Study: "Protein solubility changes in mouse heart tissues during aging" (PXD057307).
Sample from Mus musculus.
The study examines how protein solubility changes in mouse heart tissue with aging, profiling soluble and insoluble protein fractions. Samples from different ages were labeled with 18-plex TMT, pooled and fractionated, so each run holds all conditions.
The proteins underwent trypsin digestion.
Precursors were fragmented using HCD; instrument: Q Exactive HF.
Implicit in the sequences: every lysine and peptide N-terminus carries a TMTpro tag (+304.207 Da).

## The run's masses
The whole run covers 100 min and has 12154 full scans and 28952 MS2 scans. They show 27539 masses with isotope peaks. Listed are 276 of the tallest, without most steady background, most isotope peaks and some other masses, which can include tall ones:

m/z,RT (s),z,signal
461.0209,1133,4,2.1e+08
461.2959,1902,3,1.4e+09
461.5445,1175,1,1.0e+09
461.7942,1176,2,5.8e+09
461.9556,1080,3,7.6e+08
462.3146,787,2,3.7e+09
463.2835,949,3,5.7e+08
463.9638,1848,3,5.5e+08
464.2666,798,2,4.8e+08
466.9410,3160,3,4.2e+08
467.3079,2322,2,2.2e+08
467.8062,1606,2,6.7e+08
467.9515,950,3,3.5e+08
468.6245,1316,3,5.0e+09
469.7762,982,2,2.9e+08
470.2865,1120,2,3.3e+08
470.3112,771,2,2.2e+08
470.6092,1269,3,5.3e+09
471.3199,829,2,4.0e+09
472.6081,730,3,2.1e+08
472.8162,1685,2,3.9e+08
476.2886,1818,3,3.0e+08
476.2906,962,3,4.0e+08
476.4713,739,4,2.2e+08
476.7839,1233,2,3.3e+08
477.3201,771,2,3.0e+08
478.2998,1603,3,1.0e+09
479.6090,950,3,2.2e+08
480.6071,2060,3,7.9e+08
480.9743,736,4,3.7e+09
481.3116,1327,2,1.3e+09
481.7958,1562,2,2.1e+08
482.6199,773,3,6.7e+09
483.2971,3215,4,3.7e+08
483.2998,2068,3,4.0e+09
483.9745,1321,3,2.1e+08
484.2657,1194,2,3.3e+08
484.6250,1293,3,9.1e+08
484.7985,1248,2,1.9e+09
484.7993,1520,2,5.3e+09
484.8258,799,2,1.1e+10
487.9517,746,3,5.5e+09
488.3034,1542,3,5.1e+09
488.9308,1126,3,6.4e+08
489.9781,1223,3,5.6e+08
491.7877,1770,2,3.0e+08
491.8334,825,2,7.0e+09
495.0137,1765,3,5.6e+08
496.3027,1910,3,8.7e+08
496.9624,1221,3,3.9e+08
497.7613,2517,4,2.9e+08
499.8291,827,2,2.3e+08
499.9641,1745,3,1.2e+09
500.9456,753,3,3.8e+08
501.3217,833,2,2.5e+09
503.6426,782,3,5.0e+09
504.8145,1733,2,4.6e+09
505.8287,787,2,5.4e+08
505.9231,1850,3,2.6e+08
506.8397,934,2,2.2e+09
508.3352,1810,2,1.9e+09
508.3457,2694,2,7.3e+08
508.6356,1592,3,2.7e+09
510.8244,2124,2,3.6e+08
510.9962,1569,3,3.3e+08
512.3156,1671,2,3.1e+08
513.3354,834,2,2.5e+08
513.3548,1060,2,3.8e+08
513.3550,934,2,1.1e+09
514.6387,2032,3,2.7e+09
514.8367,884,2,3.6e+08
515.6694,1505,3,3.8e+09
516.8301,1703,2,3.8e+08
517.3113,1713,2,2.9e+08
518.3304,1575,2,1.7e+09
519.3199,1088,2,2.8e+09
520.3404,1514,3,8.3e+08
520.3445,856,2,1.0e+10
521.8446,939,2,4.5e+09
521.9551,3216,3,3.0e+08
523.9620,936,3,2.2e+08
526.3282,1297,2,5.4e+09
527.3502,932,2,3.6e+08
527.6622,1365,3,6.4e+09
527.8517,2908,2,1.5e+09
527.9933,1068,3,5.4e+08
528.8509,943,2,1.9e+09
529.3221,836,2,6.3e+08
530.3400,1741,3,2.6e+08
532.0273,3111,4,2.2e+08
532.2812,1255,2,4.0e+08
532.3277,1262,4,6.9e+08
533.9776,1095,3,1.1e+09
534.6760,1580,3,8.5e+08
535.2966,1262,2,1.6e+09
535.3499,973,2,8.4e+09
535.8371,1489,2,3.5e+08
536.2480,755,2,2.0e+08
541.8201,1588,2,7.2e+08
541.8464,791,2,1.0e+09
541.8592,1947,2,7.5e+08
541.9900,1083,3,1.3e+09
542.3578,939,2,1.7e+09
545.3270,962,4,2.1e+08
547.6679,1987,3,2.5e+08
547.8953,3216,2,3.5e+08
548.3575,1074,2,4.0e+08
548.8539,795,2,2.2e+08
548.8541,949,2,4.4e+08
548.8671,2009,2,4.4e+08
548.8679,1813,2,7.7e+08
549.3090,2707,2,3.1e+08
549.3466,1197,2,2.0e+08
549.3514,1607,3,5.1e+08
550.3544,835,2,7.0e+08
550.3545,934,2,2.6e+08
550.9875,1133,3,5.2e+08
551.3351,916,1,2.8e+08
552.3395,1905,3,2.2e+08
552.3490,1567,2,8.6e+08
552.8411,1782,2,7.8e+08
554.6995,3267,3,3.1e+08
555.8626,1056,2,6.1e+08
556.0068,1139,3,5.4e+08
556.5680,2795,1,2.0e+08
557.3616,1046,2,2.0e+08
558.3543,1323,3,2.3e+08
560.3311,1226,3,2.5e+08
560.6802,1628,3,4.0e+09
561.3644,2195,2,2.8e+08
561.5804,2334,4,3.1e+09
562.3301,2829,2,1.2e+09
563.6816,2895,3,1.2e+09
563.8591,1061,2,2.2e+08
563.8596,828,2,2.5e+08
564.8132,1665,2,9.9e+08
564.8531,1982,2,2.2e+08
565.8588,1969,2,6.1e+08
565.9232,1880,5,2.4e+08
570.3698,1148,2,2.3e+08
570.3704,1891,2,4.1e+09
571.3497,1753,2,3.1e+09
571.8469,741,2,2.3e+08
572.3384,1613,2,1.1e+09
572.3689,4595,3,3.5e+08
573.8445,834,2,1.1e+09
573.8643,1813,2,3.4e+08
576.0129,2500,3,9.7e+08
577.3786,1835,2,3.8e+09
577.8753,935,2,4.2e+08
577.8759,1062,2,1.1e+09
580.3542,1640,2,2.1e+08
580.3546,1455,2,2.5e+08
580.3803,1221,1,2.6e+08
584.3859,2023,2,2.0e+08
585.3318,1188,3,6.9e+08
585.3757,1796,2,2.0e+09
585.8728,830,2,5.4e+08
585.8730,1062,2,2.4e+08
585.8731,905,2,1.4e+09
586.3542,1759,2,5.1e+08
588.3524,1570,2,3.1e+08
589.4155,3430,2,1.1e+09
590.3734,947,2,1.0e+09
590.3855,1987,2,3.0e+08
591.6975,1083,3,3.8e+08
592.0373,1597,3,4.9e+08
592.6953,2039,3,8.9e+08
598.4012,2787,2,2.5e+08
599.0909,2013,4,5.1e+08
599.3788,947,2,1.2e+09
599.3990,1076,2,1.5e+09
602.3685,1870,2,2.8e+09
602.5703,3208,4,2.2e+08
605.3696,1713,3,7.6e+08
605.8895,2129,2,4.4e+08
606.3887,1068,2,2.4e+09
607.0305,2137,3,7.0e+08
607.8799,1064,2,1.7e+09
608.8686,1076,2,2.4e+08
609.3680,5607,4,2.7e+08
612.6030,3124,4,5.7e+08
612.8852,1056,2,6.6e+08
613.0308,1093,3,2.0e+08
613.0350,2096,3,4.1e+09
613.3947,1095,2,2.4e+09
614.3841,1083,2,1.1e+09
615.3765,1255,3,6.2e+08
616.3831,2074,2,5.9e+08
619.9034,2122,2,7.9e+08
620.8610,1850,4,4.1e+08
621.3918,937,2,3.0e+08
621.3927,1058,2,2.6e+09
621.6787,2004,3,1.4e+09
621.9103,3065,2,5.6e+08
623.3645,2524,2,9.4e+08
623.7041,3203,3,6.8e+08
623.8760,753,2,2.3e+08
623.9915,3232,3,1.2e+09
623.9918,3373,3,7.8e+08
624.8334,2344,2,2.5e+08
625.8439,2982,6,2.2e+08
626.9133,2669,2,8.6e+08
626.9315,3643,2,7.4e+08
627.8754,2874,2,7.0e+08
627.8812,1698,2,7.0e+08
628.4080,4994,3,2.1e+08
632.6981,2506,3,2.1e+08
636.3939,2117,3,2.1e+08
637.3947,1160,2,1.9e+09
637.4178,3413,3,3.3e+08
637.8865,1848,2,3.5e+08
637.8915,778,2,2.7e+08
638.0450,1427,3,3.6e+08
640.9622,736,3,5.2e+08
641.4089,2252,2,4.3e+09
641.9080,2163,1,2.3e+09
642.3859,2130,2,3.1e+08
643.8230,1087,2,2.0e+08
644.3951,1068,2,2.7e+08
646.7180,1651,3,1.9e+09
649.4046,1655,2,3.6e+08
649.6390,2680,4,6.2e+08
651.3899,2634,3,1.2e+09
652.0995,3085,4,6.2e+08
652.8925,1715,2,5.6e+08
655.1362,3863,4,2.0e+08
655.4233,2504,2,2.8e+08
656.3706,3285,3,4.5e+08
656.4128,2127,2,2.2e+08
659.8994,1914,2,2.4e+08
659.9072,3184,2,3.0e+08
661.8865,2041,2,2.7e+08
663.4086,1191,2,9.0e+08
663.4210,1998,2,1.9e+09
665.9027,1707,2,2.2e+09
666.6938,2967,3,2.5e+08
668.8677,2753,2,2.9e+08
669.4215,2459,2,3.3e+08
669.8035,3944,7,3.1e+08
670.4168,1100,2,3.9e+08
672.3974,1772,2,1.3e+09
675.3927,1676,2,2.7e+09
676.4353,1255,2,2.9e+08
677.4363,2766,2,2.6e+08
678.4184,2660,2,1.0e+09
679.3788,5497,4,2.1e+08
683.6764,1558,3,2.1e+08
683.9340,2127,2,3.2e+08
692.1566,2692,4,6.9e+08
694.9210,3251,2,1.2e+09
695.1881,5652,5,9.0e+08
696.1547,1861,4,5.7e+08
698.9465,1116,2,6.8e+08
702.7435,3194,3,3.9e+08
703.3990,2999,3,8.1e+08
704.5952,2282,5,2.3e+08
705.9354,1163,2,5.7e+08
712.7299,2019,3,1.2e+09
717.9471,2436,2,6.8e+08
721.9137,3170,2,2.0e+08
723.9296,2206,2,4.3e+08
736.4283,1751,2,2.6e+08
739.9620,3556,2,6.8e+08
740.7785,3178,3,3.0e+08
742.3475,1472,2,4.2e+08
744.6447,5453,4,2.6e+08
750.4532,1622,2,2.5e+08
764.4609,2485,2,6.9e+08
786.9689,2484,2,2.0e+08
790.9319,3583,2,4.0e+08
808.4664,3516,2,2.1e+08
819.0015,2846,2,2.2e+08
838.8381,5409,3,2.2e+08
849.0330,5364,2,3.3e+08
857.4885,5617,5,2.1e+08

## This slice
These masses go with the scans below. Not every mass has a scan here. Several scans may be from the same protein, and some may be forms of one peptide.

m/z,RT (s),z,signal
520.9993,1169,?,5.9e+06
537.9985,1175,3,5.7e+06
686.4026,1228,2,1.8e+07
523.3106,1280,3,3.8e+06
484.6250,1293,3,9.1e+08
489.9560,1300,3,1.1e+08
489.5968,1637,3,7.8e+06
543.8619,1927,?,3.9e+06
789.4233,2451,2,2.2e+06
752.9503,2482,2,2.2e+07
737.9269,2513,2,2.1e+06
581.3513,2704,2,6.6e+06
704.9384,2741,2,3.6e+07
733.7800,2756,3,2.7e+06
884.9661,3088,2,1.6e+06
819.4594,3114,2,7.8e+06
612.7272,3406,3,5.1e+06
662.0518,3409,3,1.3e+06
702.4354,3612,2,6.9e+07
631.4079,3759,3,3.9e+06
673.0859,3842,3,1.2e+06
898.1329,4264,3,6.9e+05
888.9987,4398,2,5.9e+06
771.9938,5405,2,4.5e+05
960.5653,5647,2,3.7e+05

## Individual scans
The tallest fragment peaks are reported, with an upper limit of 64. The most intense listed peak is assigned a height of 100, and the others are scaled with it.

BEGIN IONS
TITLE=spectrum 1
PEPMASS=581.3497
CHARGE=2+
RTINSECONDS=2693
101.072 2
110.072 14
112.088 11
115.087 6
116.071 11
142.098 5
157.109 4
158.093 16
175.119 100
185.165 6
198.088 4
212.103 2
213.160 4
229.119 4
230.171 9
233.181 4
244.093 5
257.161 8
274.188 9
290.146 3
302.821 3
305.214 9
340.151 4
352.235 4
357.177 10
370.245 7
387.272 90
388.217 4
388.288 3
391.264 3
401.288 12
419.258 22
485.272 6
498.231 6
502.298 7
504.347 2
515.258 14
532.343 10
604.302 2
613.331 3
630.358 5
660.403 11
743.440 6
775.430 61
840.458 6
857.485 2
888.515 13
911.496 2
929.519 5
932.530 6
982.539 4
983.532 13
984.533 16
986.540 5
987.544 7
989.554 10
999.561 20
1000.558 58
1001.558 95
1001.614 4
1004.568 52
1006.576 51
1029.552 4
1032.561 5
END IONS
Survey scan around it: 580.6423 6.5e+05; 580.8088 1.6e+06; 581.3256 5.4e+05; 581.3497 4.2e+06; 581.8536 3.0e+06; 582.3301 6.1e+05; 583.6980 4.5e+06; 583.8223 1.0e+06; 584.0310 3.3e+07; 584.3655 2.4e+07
Possible sequences:
1) NLQDLVR: firm
Marked peaks:
y1	175.119
y3	387.272
b4	775.430
b1	419.258
y1-17	158.093
b5	888.515
immonium R-17	112.088
b3	660.403
int. LQD	357.177
b2	532.343
whole tag	305.214
y2	274.188
y2-17	257.161
y3-17	370.245
y4	502.298
y6	743.440
y4-17	485.272
int. LV-28	185.165
int. QD	244.093
y5	630.358
int. LV	213.160
y1-18	157.109
int. DL	229.119
y5-17	613.331
a1	391.264
a2	504.347
immonium Q	101.072

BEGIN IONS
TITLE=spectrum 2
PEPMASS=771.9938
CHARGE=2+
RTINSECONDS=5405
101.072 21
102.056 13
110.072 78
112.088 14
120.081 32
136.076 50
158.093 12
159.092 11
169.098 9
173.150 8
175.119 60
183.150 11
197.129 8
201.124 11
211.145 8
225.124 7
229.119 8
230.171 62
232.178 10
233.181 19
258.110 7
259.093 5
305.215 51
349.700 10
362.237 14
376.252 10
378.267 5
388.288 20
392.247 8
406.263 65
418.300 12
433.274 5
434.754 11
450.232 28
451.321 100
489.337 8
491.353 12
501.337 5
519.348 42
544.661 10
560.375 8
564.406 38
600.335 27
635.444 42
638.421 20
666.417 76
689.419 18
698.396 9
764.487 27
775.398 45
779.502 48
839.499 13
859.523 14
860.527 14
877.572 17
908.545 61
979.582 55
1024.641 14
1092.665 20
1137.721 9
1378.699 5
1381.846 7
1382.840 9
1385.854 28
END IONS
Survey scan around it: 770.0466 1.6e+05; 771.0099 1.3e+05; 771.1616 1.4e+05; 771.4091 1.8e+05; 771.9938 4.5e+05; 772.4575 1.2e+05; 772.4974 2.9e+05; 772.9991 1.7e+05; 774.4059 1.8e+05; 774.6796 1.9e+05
Possible sequences:
1) TLFLEALK: firm
Marked peaks:
y1	451.321
b3	666.417
b1	406.263
b5	908.545
b6	979.582
whole tag	305.215
b4	779.502
y3	635.444
b2	519.348
y2	564.406
immonium F	120.081
y4	764.487
a3	638.421
b7	1092.665
y5	877.572
y6	1024.641
immonium E	102.056
a2	491.353
y7	1137.721
b2-18	501.337
a1	378.267

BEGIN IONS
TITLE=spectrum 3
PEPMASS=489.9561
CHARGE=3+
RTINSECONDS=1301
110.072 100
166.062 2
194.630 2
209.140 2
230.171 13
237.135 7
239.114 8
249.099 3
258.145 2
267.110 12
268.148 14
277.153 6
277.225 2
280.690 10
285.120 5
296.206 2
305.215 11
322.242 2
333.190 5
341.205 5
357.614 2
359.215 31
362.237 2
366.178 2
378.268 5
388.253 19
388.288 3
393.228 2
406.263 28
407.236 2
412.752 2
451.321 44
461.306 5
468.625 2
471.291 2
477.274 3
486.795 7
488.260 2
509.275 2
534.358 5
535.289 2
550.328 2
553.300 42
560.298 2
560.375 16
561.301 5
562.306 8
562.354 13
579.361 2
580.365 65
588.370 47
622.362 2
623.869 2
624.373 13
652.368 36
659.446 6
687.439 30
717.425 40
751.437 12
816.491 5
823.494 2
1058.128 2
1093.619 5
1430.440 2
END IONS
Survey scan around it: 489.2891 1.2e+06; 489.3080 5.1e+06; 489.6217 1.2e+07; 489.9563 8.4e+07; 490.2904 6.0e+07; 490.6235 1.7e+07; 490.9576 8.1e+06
Possible sequences:
1) TM(ox)VVHEK: firm
Marked peaks:
immonium H	110.072
y2	580.365
b3-64	588.370
y1	451.321
b2	553.300
y3	717.425
b3	652.368
y3^2	359.215
b4-64	687.439
b1	406.263
a3	624.373
y2-18	562.354
b4	751.437
int. HE	267.110
whole tag	305.215
int. HE-28	239.114
int. VH	237.135
y4	816.491
a1	378.268
int. HE-18	249.099
b2-18	535.289
int. VH-28	209.140
int. VHE	366.178
precursor-64^3	468.625
b6^2	509.275

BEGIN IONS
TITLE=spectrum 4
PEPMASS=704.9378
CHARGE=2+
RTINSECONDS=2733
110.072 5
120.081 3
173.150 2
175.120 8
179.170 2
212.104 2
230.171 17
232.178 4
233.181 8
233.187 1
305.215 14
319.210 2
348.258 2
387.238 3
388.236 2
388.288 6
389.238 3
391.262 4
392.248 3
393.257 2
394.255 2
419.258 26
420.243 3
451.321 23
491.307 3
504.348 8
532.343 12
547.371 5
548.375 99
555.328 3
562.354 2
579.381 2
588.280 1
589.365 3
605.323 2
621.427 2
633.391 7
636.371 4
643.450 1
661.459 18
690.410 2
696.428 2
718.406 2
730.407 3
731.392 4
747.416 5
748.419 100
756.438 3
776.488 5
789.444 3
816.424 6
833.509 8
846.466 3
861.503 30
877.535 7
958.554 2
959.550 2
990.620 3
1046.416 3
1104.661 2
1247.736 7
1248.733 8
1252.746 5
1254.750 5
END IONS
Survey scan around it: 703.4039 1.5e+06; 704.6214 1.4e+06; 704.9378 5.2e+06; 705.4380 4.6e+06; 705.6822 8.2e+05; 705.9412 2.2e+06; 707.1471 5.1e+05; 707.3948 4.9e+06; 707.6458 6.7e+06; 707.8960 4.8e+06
Possible sequences:
1) NITDIPK: firm
Marked peaks:
b4	748.419
y2	548.375
b5	861.503
b1	419.258
y1	451.321
y3	661.459
whole tag	305.215
b2	532.343
a2	504.348
a5	833.509
y5	877.535
b3	633.391
y4	776.488
b4-17	731.392
a1	391.262
y6	990.620
b4-18	730.407
precursor-17^2	696.428
b6	958.554
y3-18	643.450

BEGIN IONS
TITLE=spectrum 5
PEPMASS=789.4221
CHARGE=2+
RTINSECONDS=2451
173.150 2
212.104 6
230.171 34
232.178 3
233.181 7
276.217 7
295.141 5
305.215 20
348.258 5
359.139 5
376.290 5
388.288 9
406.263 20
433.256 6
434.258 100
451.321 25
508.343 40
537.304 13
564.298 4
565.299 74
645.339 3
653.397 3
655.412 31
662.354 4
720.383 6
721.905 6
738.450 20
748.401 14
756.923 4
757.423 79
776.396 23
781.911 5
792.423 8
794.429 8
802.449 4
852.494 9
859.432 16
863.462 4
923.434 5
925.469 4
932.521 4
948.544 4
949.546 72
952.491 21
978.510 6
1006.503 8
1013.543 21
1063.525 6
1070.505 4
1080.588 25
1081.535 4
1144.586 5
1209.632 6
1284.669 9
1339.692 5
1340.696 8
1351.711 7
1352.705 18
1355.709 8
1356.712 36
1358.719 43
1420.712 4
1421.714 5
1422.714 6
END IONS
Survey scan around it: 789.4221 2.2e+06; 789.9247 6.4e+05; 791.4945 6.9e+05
Possible sequences:
1) EMPNM(ox)FGK: firm
Marked peaks:
b1	434.258
precursor-64^2	757.423
b2	565.299
y6-64	949.546
y2	508.343
y3	655.412
y1	451.321
y7-64	1080.588
b4	776.396
y6	1013.543
whole tag	305.215
a1	406.263
y4-64	738.450
b5-64	859.432
a4	748.401
a2	537.304
y5-64	852.494
b6-64	1006.503
b7-64	1063.525
y7	1144.586
int. PNM(ox)	359.139
b5	923.434
b6	1070.505
y4	802.449
b3	662.354

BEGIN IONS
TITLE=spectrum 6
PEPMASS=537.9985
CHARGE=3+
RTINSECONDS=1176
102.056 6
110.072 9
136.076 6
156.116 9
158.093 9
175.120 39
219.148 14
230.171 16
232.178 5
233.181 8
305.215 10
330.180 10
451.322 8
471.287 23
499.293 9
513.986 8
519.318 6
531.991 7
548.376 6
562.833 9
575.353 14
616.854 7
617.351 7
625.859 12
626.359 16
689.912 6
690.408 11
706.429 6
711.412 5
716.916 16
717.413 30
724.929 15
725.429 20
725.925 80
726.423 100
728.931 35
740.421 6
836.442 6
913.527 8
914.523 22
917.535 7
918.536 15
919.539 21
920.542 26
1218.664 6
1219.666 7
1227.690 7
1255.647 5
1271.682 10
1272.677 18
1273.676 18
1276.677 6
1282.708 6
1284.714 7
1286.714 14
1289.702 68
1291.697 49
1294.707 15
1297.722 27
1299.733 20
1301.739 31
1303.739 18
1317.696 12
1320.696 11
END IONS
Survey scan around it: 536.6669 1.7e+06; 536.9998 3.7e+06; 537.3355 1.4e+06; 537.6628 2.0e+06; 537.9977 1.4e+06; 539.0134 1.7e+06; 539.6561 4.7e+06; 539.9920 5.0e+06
Possible sequences:
1) GKNESLTVR: good
Marked peaks:
y1	175.120
y4-17	471.287
y5	575.353
whole tag	305.215
b5^2	562.833
y1-17	158.093
precursor-18^3	531.991
y8-17^2	617.351
b4^2	519.318
immonium E	102.056

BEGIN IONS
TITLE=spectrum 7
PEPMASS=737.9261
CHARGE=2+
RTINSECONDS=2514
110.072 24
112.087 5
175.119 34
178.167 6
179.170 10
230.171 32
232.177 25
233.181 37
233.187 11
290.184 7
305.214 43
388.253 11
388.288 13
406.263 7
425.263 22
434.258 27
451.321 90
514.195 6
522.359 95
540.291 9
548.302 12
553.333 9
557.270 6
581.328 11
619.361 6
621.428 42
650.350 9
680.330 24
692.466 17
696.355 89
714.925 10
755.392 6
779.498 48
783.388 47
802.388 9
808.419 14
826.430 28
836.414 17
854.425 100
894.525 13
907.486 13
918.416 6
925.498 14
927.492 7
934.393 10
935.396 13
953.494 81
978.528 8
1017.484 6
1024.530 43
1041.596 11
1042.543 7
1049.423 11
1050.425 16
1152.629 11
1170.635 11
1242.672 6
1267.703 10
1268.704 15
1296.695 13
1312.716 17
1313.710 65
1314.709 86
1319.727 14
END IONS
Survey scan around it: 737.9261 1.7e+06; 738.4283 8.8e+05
Possible sequences:
1) EAYDAVAK: good
Marked peaks:
b5	854.425
y2	522.359
y1	451.321
b6	953.494
b4	783.388
whole tag	305.214
b7	1024.530
y3	621.428
a5	826.430
b1	434.258
b5-18	836.414
y4	692.466
a6	925.498
y7	1041.596
b3-18	650.350
a1	406.263
a4	755.392

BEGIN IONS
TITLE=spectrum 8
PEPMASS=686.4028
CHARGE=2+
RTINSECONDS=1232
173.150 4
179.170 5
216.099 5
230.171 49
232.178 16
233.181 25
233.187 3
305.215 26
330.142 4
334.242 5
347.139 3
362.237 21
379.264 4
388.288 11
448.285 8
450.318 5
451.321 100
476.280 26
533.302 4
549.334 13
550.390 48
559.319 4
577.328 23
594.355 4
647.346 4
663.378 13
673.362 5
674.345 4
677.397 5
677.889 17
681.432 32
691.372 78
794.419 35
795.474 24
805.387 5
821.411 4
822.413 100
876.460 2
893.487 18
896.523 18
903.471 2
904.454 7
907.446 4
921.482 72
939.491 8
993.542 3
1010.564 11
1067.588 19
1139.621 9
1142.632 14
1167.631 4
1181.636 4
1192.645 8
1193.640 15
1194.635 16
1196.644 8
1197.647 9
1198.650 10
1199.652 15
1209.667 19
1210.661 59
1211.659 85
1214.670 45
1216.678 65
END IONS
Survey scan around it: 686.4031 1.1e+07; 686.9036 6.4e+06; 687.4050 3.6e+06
Possible sequences:
1) GNTNMVK: firm
Marked peaks:
b5	822.413
y1	451.321
b4	691.372
b6	921.482
y2	550.390
a5	794.419
y3	681.432
b2	476.280
whole tag	305.215
y4	795.474
b3	577.328
b1	362.237
a6	893.487
y5	896.523
precursor-17^2	677.889
a3	549.334
a4	663.378
y6	1010.564
a2	448.285
b6-17	904.454
int. NT	216.099
precursor-18^2	677.397
b4-18	673.362
b5-17	805.387
a1	334.242
b3-18	559.319
int. NTN	330.142
b4-17	674.345
y6-17	993.542
int. TNM	347.139
b6-18	903.471

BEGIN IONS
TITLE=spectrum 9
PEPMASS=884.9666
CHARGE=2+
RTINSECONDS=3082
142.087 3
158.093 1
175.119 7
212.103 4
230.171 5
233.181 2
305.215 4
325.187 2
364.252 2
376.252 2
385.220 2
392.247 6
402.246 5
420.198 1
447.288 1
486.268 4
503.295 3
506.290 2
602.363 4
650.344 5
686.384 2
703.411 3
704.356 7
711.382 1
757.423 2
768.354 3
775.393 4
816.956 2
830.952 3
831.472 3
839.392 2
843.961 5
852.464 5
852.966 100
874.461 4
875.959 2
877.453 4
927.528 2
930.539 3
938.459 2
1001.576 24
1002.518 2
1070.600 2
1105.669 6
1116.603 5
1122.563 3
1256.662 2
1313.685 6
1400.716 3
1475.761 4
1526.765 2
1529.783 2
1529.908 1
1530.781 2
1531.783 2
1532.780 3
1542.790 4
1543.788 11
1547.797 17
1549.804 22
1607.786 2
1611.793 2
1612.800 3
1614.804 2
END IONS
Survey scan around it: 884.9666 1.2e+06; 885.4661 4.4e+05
Possible sequences:
1) SGGM(ox)DAVQTVTGGLR: firm
Marked peaks:
precursor-64^2	852.966
y10	1001.576
b5-64	704.356
y1	175.119
b1	392.247
y14-64	1313.685
y11	1116.603
y4	402.246
b7-64	874.461
y5-17	486.268
y6	602.363
b6-64	775.393
whole tag	305.215
y7	703.411
y8	831.472
b5	768.354
y5	503.295
y9	930.539
a1	364.252
b8-64	1002.518
y7-17	686.384
b7	938.459
y13-64	1256.662
b6	839.392
precursor-18^2	875.959
b3	506.290
y4-17	385.220
y1-17	158.093

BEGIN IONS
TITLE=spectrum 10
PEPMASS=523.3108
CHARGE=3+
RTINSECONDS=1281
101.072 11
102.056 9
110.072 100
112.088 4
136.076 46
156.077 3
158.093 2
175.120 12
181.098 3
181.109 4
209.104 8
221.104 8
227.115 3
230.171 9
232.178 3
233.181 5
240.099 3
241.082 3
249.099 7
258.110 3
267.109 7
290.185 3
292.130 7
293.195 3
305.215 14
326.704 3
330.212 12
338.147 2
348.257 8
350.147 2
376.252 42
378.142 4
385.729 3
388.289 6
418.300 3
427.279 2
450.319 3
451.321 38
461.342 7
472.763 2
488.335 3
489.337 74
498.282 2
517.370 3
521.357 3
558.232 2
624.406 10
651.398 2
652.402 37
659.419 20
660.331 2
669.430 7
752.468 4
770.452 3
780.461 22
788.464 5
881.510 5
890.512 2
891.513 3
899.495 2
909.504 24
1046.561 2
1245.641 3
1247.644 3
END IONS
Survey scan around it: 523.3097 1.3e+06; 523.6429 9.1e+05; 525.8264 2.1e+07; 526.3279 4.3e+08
Possible sequences:
1) ALYQEHAK: firm
Marked peaks:
immonium H	110.072
b2	489.337
immonium Y	136.076
b1	376.252
y1	451.321
b3	652.402
b5	909.504
b4	780.461
y3	659.419
whole tag	305.215
y3^2	330.212
immonium Q	101.072
a3	624.406
immonium E	102.056
int. HA	209.104
a1	348.257
int. EH	267.109
int. YQ	292.130
a2	461.342
int. EH-18	249.099
a5	881.510
y4	788.464
a4	752.468
int. HA-28	181.109
y4-18	770.452
int. QE-18	240.099
int. QE	258.110
y4-18^2	385.729
b6	1046.561
int. EHA	338.147
int. YQEH	558.232
y5-17	899.495

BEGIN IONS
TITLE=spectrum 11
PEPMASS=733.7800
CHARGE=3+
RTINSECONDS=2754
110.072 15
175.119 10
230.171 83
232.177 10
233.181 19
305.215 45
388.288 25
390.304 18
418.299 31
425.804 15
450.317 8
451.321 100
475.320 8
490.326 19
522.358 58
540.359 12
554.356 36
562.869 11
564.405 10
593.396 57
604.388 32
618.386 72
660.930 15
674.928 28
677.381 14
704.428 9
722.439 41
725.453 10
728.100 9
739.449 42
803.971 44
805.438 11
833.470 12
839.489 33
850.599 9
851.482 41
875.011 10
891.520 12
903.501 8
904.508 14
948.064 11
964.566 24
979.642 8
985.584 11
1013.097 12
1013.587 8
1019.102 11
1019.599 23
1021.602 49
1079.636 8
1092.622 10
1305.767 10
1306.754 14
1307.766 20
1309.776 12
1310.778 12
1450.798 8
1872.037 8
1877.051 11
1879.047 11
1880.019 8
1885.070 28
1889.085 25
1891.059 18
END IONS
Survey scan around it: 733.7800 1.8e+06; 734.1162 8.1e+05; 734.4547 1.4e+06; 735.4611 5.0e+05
Possible sequences:
1) LKEQQLEEAAK: firm
Marked peaks:
y1	451.321
b5^2	618.386
y2	522.358
y3	593.396
whole tag	305.215
b8^2	803.971
b7^2	739.449
y4	722.439
y5	851.482
b4^2	554.356
b9^2	839.489
b1	418.299
b6^2	674.928
y6	964.566
b3^2	490.326
a1	390.304
b2^2	425.804
y5-18	833.470
y10^2	891.520
y7	1092.622
b10^2	875.011
y4-18	704.428
precursor-17^3	728.100
b2	850.599
b3	979.642

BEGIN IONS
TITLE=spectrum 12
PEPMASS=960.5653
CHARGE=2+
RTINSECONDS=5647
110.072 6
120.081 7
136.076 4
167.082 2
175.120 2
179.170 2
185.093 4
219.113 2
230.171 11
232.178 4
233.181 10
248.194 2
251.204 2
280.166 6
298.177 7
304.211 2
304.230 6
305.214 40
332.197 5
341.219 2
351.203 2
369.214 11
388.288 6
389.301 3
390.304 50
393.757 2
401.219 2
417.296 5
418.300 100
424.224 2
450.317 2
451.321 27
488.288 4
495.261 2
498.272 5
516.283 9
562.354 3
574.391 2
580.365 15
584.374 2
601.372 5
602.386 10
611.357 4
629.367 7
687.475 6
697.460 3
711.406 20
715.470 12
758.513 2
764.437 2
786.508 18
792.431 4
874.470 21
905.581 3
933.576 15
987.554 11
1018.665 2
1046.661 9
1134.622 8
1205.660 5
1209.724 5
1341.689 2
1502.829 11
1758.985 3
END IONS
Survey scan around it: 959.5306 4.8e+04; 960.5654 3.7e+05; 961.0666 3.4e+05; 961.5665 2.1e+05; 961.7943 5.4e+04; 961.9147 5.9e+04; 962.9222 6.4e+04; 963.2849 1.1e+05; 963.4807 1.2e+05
Possible sequences:
1) LPSLAFLYMEK: firm
Marked peaks:
b1	418.300
a1	390.304
whole tag	305.214
y1	451.321
y4	874.470
y3	711.406
b5	786.508
b6	933.576
y2	580.365
b4	715.470
y10	1502.829
int. PSLA	369.214
y5	987.554
b3	602.386
b7	1046.661
int. PSLAF	516.283
y6	1134.622
immonium F	120.081
int. PSL	298.177
int. PSLAFL	629.367
int. PSL-18	280.166
a4	687.475
y7	1205.660
int. LAF	332.197
b8	1209.724
int. PS	185.093
immonium Y	136.076
a6	905.581
y2-18	562.354
b4-18	697.460
int. PS-18	167.082
b3-18	584.374
int. FLY	424.224
int. AF	219.113
a3	574.391
a7	1018.665
int. AFLY	495.261
a5	758.513

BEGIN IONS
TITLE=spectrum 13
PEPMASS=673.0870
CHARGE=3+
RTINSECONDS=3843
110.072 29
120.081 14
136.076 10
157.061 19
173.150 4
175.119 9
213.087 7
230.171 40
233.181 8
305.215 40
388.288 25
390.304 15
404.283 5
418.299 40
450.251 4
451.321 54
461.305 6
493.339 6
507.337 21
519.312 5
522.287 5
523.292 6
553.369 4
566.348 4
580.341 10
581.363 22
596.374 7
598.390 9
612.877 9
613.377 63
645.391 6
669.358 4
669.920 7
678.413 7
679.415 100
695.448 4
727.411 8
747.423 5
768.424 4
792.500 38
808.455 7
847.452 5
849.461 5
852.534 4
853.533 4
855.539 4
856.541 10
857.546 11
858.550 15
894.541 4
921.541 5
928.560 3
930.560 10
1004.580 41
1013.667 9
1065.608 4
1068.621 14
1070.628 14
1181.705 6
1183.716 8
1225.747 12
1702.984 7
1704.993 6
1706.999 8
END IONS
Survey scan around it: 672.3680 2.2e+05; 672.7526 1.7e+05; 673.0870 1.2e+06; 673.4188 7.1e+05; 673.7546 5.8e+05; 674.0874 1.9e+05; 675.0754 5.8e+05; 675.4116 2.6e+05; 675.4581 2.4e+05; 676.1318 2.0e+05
Possible sequences:
1) LYKPDIPMK: firm
Marked peaks:
y3	679.415
b5^2	613.377
y1	451.321
y6	1004.580
whole tag	305.215
b1	418.299
y4	792.500
b2	581.363
b3^2	507.337
a1	390.304
b5	1225.747
immonium Y	136.076
b3	1013.667
int. YK	596.374
int. YKPD	808.455
int. PD	213.087
b6^2	669.920
int. KPD	645.391
a2	553.369

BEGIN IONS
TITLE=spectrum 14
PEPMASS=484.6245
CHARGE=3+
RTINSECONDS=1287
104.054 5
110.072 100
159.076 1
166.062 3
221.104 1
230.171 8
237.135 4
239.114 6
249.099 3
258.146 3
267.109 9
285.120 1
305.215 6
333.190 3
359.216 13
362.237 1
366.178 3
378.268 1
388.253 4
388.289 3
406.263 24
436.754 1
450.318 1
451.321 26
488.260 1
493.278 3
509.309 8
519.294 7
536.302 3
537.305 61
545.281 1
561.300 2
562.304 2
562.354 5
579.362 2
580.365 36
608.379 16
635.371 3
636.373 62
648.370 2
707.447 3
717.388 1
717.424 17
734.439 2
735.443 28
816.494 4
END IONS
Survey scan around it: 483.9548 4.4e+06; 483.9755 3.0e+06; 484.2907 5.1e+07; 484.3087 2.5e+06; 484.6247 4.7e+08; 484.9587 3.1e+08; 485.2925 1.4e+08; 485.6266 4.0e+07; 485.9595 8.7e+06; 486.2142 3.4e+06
Compared with scan 3, the neutral mass is about 15.99 Da lighter. Recurring here: scan 3's b1, y1, y2, y3, y3^2 and y4. Moved by the same mass: that scan's b2 to 537.305, b3 to 636.373, b4 to 735.443.
Possible sequences:
1) TMVVHEK: firm
Marked peaks:
immonium H	110.072
b3	636.373
b2	537.305
y2	580.365
b4	735.443
y1	451.321
b1	406.263
y3	717.424
a3	608.379
y3^2	359.216
int. HE	267.109
a2	509.309
b2-18	519.294
whole tag	305.215
int. HE-28	239.114
y2-18	562.354
immonium M	104.054
int. VH	237.135
y4	816.494
a4	707.447
int. HE-18	249.099
int. VHE	366.178
a1	378.268
b5^2	436.754

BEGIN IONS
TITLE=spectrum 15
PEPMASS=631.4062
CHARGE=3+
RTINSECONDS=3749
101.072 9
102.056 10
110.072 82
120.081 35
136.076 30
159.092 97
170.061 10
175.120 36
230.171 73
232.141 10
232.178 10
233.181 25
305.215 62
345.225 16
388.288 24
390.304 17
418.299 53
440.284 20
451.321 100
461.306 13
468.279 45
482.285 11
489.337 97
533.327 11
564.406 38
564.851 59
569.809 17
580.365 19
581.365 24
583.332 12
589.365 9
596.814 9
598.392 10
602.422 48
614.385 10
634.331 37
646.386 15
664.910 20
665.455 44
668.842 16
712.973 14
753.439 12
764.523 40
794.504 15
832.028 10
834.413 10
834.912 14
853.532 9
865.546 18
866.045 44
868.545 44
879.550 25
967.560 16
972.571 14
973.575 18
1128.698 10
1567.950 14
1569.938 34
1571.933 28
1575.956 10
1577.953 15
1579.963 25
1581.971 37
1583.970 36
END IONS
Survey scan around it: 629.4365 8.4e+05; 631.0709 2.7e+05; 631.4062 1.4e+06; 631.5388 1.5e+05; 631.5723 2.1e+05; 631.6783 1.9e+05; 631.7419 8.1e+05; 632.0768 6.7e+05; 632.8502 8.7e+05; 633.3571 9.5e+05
Possible sequences:
1) YLKDVTLK: firm
Marked peaks:
y1	451.321
whole tag	305.215
b4^2	564.851
b1	468.279
y3	665.455
y4	764.523
y2	564.406
immonium Y	136.076
y5	879.550
b2	581.365
y5^2	440.284
b6^2	664.910
y7^2	712.973
b4	1128.698
b5^2	614.385

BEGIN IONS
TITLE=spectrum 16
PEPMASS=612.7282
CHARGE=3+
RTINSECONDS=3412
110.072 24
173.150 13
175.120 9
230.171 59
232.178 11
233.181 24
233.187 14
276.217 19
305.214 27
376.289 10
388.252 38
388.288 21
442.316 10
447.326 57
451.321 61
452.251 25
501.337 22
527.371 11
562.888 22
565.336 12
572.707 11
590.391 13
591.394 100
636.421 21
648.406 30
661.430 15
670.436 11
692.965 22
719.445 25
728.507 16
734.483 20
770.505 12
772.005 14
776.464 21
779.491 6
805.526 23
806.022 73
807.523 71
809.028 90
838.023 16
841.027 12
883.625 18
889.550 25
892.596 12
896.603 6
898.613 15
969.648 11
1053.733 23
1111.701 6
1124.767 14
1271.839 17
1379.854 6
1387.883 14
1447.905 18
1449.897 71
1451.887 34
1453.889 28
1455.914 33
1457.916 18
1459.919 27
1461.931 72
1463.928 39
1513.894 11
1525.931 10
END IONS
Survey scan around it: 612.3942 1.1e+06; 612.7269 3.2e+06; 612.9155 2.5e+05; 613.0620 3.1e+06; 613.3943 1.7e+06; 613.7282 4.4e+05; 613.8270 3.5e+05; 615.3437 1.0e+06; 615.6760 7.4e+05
Possible sequences:
1) M(ox)IFAGIKK: firm
Marked peaks:
precursor-64^3	591.394
y1	451.321
b3-64	648.406
whole tag	305.214
b6-64	889.550
b4-64	719.445
b1	452.251
y4	1053.733
y5^2	562.888
y7^2	692.965
b2-64	501.337
b5-64	776.464
y6^2	636.421
y2	883.625
y6	1271.839
y5	1124.767
b2	565.336
y4^2	527.371
y2^2	442.316

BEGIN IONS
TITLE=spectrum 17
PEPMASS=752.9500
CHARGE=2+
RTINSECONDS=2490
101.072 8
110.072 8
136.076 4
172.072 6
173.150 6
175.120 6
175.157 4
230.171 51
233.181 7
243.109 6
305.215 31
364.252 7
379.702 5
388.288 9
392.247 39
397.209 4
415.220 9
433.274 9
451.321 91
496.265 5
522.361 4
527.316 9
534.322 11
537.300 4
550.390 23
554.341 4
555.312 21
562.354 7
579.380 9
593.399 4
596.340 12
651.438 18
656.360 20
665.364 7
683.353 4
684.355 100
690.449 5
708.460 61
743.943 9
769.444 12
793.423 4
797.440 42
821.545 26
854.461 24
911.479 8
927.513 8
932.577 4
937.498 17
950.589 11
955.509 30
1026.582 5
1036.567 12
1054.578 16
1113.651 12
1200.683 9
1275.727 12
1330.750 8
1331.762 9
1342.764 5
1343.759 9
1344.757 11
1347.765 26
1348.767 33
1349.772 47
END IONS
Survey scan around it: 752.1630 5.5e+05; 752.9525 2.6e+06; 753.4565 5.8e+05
Possible sequences:
1) SYEIGTVK: firm
Marked peaks:
b3	684.355
y1	451.321
y4	708.460
b4	797.440
b1	392.247
whole tag	305.215
b6	955.509
y5	821.545
b5	854.461
y2	550.390
b2	555.312
a3	656.360
y3	651.438
b6-18	937.498
b7	1054.578
a4	769.444
b7-18	1036.567
y7	1113.651
y6	950.589
precursor-18^2	743.943
a2	527.316
a6	927.513
a1	364.252
y4-18	690.449
a7	1026.582
b2-18	537.300
immonium Y	136.076
y6-18	932.577

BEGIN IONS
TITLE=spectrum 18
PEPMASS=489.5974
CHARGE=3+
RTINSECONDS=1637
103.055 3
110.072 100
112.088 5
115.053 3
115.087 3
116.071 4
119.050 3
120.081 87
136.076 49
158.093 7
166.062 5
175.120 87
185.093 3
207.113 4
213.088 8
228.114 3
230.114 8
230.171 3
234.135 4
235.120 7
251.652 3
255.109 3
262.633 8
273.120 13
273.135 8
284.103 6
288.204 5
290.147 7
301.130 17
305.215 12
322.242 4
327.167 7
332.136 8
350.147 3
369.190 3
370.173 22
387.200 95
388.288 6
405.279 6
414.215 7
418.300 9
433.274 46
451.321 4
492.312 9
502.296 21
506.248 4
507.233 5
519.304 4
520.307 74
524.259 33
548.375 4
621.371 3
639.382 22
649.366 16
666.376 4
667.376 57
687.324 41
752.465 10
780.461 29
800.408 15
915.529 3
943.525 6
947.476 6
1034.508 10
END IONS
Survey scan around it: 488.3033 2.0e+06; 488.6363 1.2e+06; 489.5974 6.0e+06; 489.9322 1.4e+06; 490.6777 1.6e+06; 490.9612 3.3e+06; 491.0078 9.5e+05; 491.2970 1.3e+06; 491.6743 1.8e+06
Possible sequences:
1) QSFLYHPDR: firm
Marked peaks:
immonium H	110.072
y3	387.200
immonium F	120.081
y1	175.120
b2	520.307
b3	667.376
immonium Y	136.076
b1	433.274
y5	687.324
y4	524.259
b4	780.461
a3	639.382
y3-17	370.173
b2-18	502.296
int. YH	301.130
b3-18	649.366
y6	800.408
y2-17	273.120
whole tag	305.215
y8	1034.508
a4	752.465
a2	492.312
int. YH-28	273.135
int. PD	213.088
y4^2	262.633
y2	290.147
int. HP	235.120
y1-17	158.093
int. LYH	414.215
b5	943.525
a1	405.279
y7	947.476
immonium R-17	112.088
y4-17	507.233
y4-18	506.248
a5	915.529
y3-18	369.190
int. PD-28	185.093
int. HPD	350.147

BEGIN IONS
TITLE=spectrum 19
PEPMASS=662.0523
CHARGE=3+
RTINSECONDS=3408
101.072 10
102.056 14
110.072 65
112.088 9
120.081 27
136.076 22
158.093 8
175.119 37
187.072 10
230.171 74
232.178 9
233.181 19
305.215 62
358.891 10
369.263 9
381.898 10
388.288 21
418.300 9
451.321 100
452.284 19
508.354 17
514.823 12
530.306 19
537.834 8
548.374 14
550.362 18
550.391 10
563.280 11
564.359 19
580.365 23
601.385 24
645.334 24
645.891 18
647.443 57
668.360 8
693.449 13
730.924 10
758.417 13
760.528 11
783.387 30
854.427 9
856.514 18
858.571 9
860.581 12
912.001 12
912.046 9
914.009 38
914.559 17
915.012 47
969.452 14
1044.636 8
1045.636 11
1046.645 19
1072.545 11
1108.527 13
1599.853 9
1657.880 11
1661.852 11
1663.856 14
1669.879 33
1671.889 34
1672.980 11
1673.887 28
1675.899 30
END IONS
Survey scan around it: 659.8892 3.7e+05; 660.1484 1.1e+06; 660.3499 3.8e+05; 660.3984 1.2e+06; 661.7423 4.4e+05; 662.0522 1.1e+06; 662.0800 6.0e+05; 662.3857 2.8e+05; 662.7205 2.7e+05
Possible sequences:
1) FSEDADRVLPVK: firm
Marked peaks:
y1	451.321
whole tag	305.215
y3	647.443
b4	783.387
immonium F	120.081
y8^2	601.385
b1	452.284
y6^2	508.354
b6	969.452
immonium E	102.056
b11-18^2	758.417
b7-17	1108.527
y4	760.528
b7^2	563.280
y2	550.391
int. RVL	369.263
b5	854.427
immonium R-17	112.088
b3	668.360

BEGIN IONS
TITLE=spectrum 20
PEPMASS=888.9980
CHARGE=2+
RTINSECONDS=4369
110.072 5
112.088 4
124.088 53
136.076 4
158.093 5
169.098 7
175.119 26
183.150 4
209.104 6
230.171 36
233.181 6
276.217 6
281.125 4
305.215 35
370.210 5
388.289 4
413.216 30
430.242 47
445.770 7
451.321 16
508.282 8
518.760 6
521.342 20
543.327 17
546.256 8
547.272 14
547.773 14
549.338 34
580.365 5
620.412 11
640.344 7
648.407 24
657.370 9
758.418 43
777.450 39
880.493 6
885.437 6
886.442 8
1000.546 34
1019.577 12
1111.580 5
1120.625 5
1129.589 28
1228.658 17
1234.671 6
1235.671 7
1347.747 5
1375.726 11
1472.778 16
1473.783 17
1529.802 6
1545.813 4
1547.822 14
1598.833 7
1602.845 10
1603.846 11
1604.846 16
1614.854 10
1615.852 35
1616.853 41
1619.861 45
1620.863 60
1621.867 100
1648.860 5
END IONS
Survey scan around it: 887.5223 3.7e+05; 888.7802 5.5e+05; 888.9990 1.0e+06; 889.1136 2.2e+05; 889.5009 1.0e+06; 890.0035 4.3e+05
Possible sequences:
1) PFVELETNLPASR: firm
Marked peaks:
y4	430.242
y7	758.418
b4	777.450
whole tag	305.215
b2	549.338
y9	1000.546
y4-17	413.216
y10	1129.589
y1	175.119
b3	648.407
a2	521.342
y11	1228.658
y5	543.327
b6	1019.577
a3	620.412
y12	1375.726
y6	657.370
b8 13C	1235.671
int. PA	169.098
y6-17	640.344
b8	1234.671
b7	1120.625
y10-18	1111.580
b9	1347.747
y1-17	158.093
immonium R-17	112.088

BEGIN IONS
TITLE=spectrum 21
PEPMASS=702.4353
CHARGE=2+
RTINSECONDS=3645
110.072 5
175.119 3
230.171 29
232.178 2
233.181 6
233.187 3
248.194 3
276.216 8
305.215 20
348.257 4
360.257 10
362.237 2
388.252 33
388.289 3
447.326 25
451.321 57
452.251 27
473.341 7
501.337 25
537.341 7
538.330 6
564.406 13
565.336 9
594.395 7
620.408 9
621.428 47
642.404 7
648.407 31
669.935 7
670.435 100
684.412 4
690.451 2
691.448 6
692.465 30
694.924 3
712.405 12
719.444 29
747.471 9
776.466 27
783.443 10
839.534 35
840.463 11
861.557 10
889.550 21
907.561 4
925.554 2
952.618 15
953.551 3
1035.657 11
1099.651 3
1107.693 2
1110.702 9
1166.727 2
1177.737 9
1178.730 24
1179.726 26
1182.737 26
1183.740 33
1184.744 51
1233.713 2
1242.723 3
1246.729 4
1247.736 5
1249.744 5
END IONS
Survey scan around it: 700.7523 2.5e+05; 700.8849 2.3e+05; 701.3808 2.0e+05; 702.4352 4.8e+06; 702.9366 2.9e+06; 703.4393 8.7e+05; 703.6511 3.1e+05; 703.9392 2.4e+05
Relative to scan 16, the neutral mass is about 432.31 Da lighter. The peaks in common include that scan's b1, b2 and y1. Moved by the same mass: that scan's y4 to 621.428 (y3 here), y5 to 692.465 (y4 here), y6 to 839.534 (y5 here).
Possible sequences:
1) M(ox)IFAGIK: firm
Marked peaks:
precursor-64^2	670.435
y1	451.321
y3	621.428
y5	839.534
b3-64	648.407
y4	692.465
b4-64	719.444
b1	452.251
b5-64	776.466
b2-64	501.337
b6-64	889.550
whole tag	305.215
y6	952.618
y2	564.406
b3	712.405
b5	840.463
b4	783.443
b2	565.336
a2	537.341
a3	684.412
b6	953.551
a6	925.554

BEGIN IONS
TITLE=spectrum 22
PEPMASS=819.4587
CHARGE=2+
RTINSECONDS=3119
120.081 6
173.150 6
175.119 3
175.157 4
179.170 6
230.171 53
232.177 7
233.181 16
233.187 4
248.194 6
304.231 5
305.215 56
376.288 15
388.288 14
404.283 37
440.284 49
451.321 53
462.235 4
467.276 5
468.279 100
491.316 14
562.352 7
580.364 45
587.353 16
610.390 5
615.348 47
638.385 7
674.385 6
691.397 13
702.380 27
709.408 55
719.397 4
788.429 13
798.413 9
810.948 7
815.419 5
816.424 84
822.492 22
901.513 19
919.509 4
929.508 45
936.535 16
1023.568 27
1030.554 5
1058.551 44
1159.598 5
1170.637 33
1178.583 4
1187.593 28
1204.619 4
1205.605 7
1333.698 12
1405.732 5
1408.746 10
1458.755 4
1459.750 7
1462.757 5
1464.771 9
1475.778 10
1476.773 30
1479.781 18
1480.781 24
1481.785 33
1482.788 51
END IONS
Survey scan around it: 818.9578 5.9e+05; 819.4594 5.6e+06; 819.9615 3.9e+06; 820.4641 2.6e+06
Possible sequences:
1) YFSNIEEK: firm
Marked peaks:
b1	468.279
b4	816.424
whole tag	305.215
y3	709.408
y1	451.321
a1	440.284
b2	615.348
y2	580.364
b5	929.508
b6	1058.551
y7	1170.637
b7	1187.593
b3	702.380
y6	1023.568
y4	822.492
a5	901.513
a2	587.353
y5	936.535
y3-18	691.397
a4	788.429
b4-18	798.413
y2-18	562.352
precursor-17^2	810.948
immonium F	120.081
a3	674.385
a7	1159.598
a6	1030.554
int. FSNI	462.235
y5-17	919.509

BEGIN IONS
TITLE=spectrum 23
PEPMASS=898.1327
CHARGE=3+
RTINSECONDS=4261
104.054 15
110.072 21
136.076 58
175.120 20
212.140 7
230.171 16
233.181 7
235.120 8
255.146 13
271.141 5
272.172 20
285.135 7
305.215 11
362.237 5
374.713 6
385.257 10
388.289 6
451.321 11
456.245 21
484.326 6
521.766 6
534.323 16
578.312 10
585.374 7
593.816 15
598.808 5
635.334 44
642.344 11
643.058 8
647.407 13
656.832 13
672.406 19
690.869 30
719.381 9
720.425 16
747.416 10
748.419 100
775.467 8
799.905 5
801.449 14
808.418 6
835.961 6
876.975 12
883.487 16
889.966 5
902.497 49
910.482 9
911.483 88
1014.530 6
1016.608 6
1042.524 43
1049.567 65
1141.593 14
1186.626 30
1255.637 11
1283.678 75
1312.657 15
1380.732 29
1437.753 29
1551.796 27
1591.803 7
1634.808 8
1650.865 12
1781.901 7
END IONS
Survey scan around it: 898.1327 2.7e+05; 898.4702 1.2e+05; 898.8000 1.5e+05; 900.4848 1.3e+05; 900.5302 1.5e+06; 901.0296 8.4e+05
Possible sequences:
1) GSEGLYMVNGPPHFTESTVLPR: firm
Marked peaks:
b5	748.419
b6	911.483
y11	1283.678
y9	1049.567
immonium Y	136.076
y8	902.497
b4	635.334
b7	1042.524
y10	1186.626
y12^2	690.869
y12	1380.732
y13	1437.753
y14	1551.796
immonium H	110.072
y1	175.120
y2	272.172
y6	672.406
a6	883.487
a5	720.425
y10^2	593.816
immonium M	104.054
b10	1312.657
b8	1141.593
y7	801.449
y2-17	255.146
y15	1650.865
y11^2	642.344
whole tag	305.215
b9	1255.637
y3	385.257
b3	578.312
y13^2	719.381
int. PH	235.120
y16	1781.901
int. HF	285.135
y5	585.374
y4	484.326
a7	1014.530
b1	362.237
int. VNG	271.141

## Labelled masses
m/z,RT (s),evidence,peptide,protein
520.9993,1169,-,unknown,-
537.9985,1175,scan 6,GKNESLTVR,Numa1
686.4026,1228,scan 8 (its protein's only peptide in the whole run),GNTNMVK,Ank2 (rests on one peptide)
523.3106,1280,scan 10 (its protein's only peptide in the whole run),ALYQEHAK,Paxbp1 (rests on one peptide)
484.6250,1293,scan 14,TMVVHEK,Sod1
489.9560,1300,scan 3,TM(ox)VVHEK,Sod1
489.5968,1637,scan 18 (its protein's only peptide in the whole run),QSFLYHPDR,Dnajc30 (rests on one peptide)
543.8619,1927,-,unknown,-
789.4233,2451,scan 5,EMPNM(ox)FGK,Ehd4
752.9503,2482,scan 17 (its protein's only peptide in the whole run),SYEIGTVK,Oxnad1 (rests on one peptide)
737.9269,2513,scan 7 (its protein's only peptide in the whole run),EAYDAVAK,Zc3h7a (rests on one peptide)
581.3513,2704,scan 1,NLQDLVR,Ap3d1
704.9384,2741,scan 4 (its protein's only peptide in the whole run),NITDIPK,Ndufaf4 (rests on one peptide)
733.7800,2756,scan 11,LKEQQLEEAAK,Numa1
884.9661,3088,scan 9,SGGM(ox)DAVQTVTGGLR,Ehd4
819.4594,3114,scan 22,YFSNIEEK,Hscb
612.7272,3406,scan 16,M(ox)IFAGIKK,Cycs (or a close relative)
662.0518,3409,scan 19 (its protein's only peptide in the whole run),FSEDADRVLPVK,Rab3gap2 (rests on one peptide)
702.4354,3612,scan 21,M(ox)IFAGIK,Cycs (or a close relative)
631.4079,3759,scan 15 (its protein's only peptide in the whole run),YLKDVTLK,Rpl17 (rests on one peptide)
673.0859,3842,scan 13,LYKPDIPMK,Diaph2
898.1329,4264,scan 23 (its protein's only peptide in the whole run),GSEGLYMVNGPPHFTESTVLPR,Eif2a (rests on one peptide)
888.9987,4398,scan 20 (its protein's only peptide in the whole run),PFVELETNLPASR,Ddt (rests on one peptide)
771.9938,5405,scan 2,TLFLEALK,Diaph2
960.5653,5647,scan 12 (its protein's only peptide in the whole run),LPSLAFLYMEK,Prelp (rests on one peptide)

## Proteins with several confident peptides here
- Scans 2 and 13: 2 peptides of Protein diaphanous homolog 2 (Diaph2, O70566). These scans cover residues 628-636 and 997-1004 of its 1098 residues.
- Scans 5 and 9: 2 peptides of EH domain-containing protein 4 (Ehd4, Q9EQP2). These scans cover residues 15-29 and 320-327 of its 541 residues.
- Scans 6 and 11: 2 peptides of Nuclear mitotic apparatus protein 1 (Numa1, E9Q7G0). These scans cover residues 281-289 and 556-566 of its 2094 residues.
- Scans 16 and 21: 2 peptides of Cytochrome c, somatic (Cycs, P62897). These scans cover residues 81-88 of its 105 residues. Each could also come from a close relative.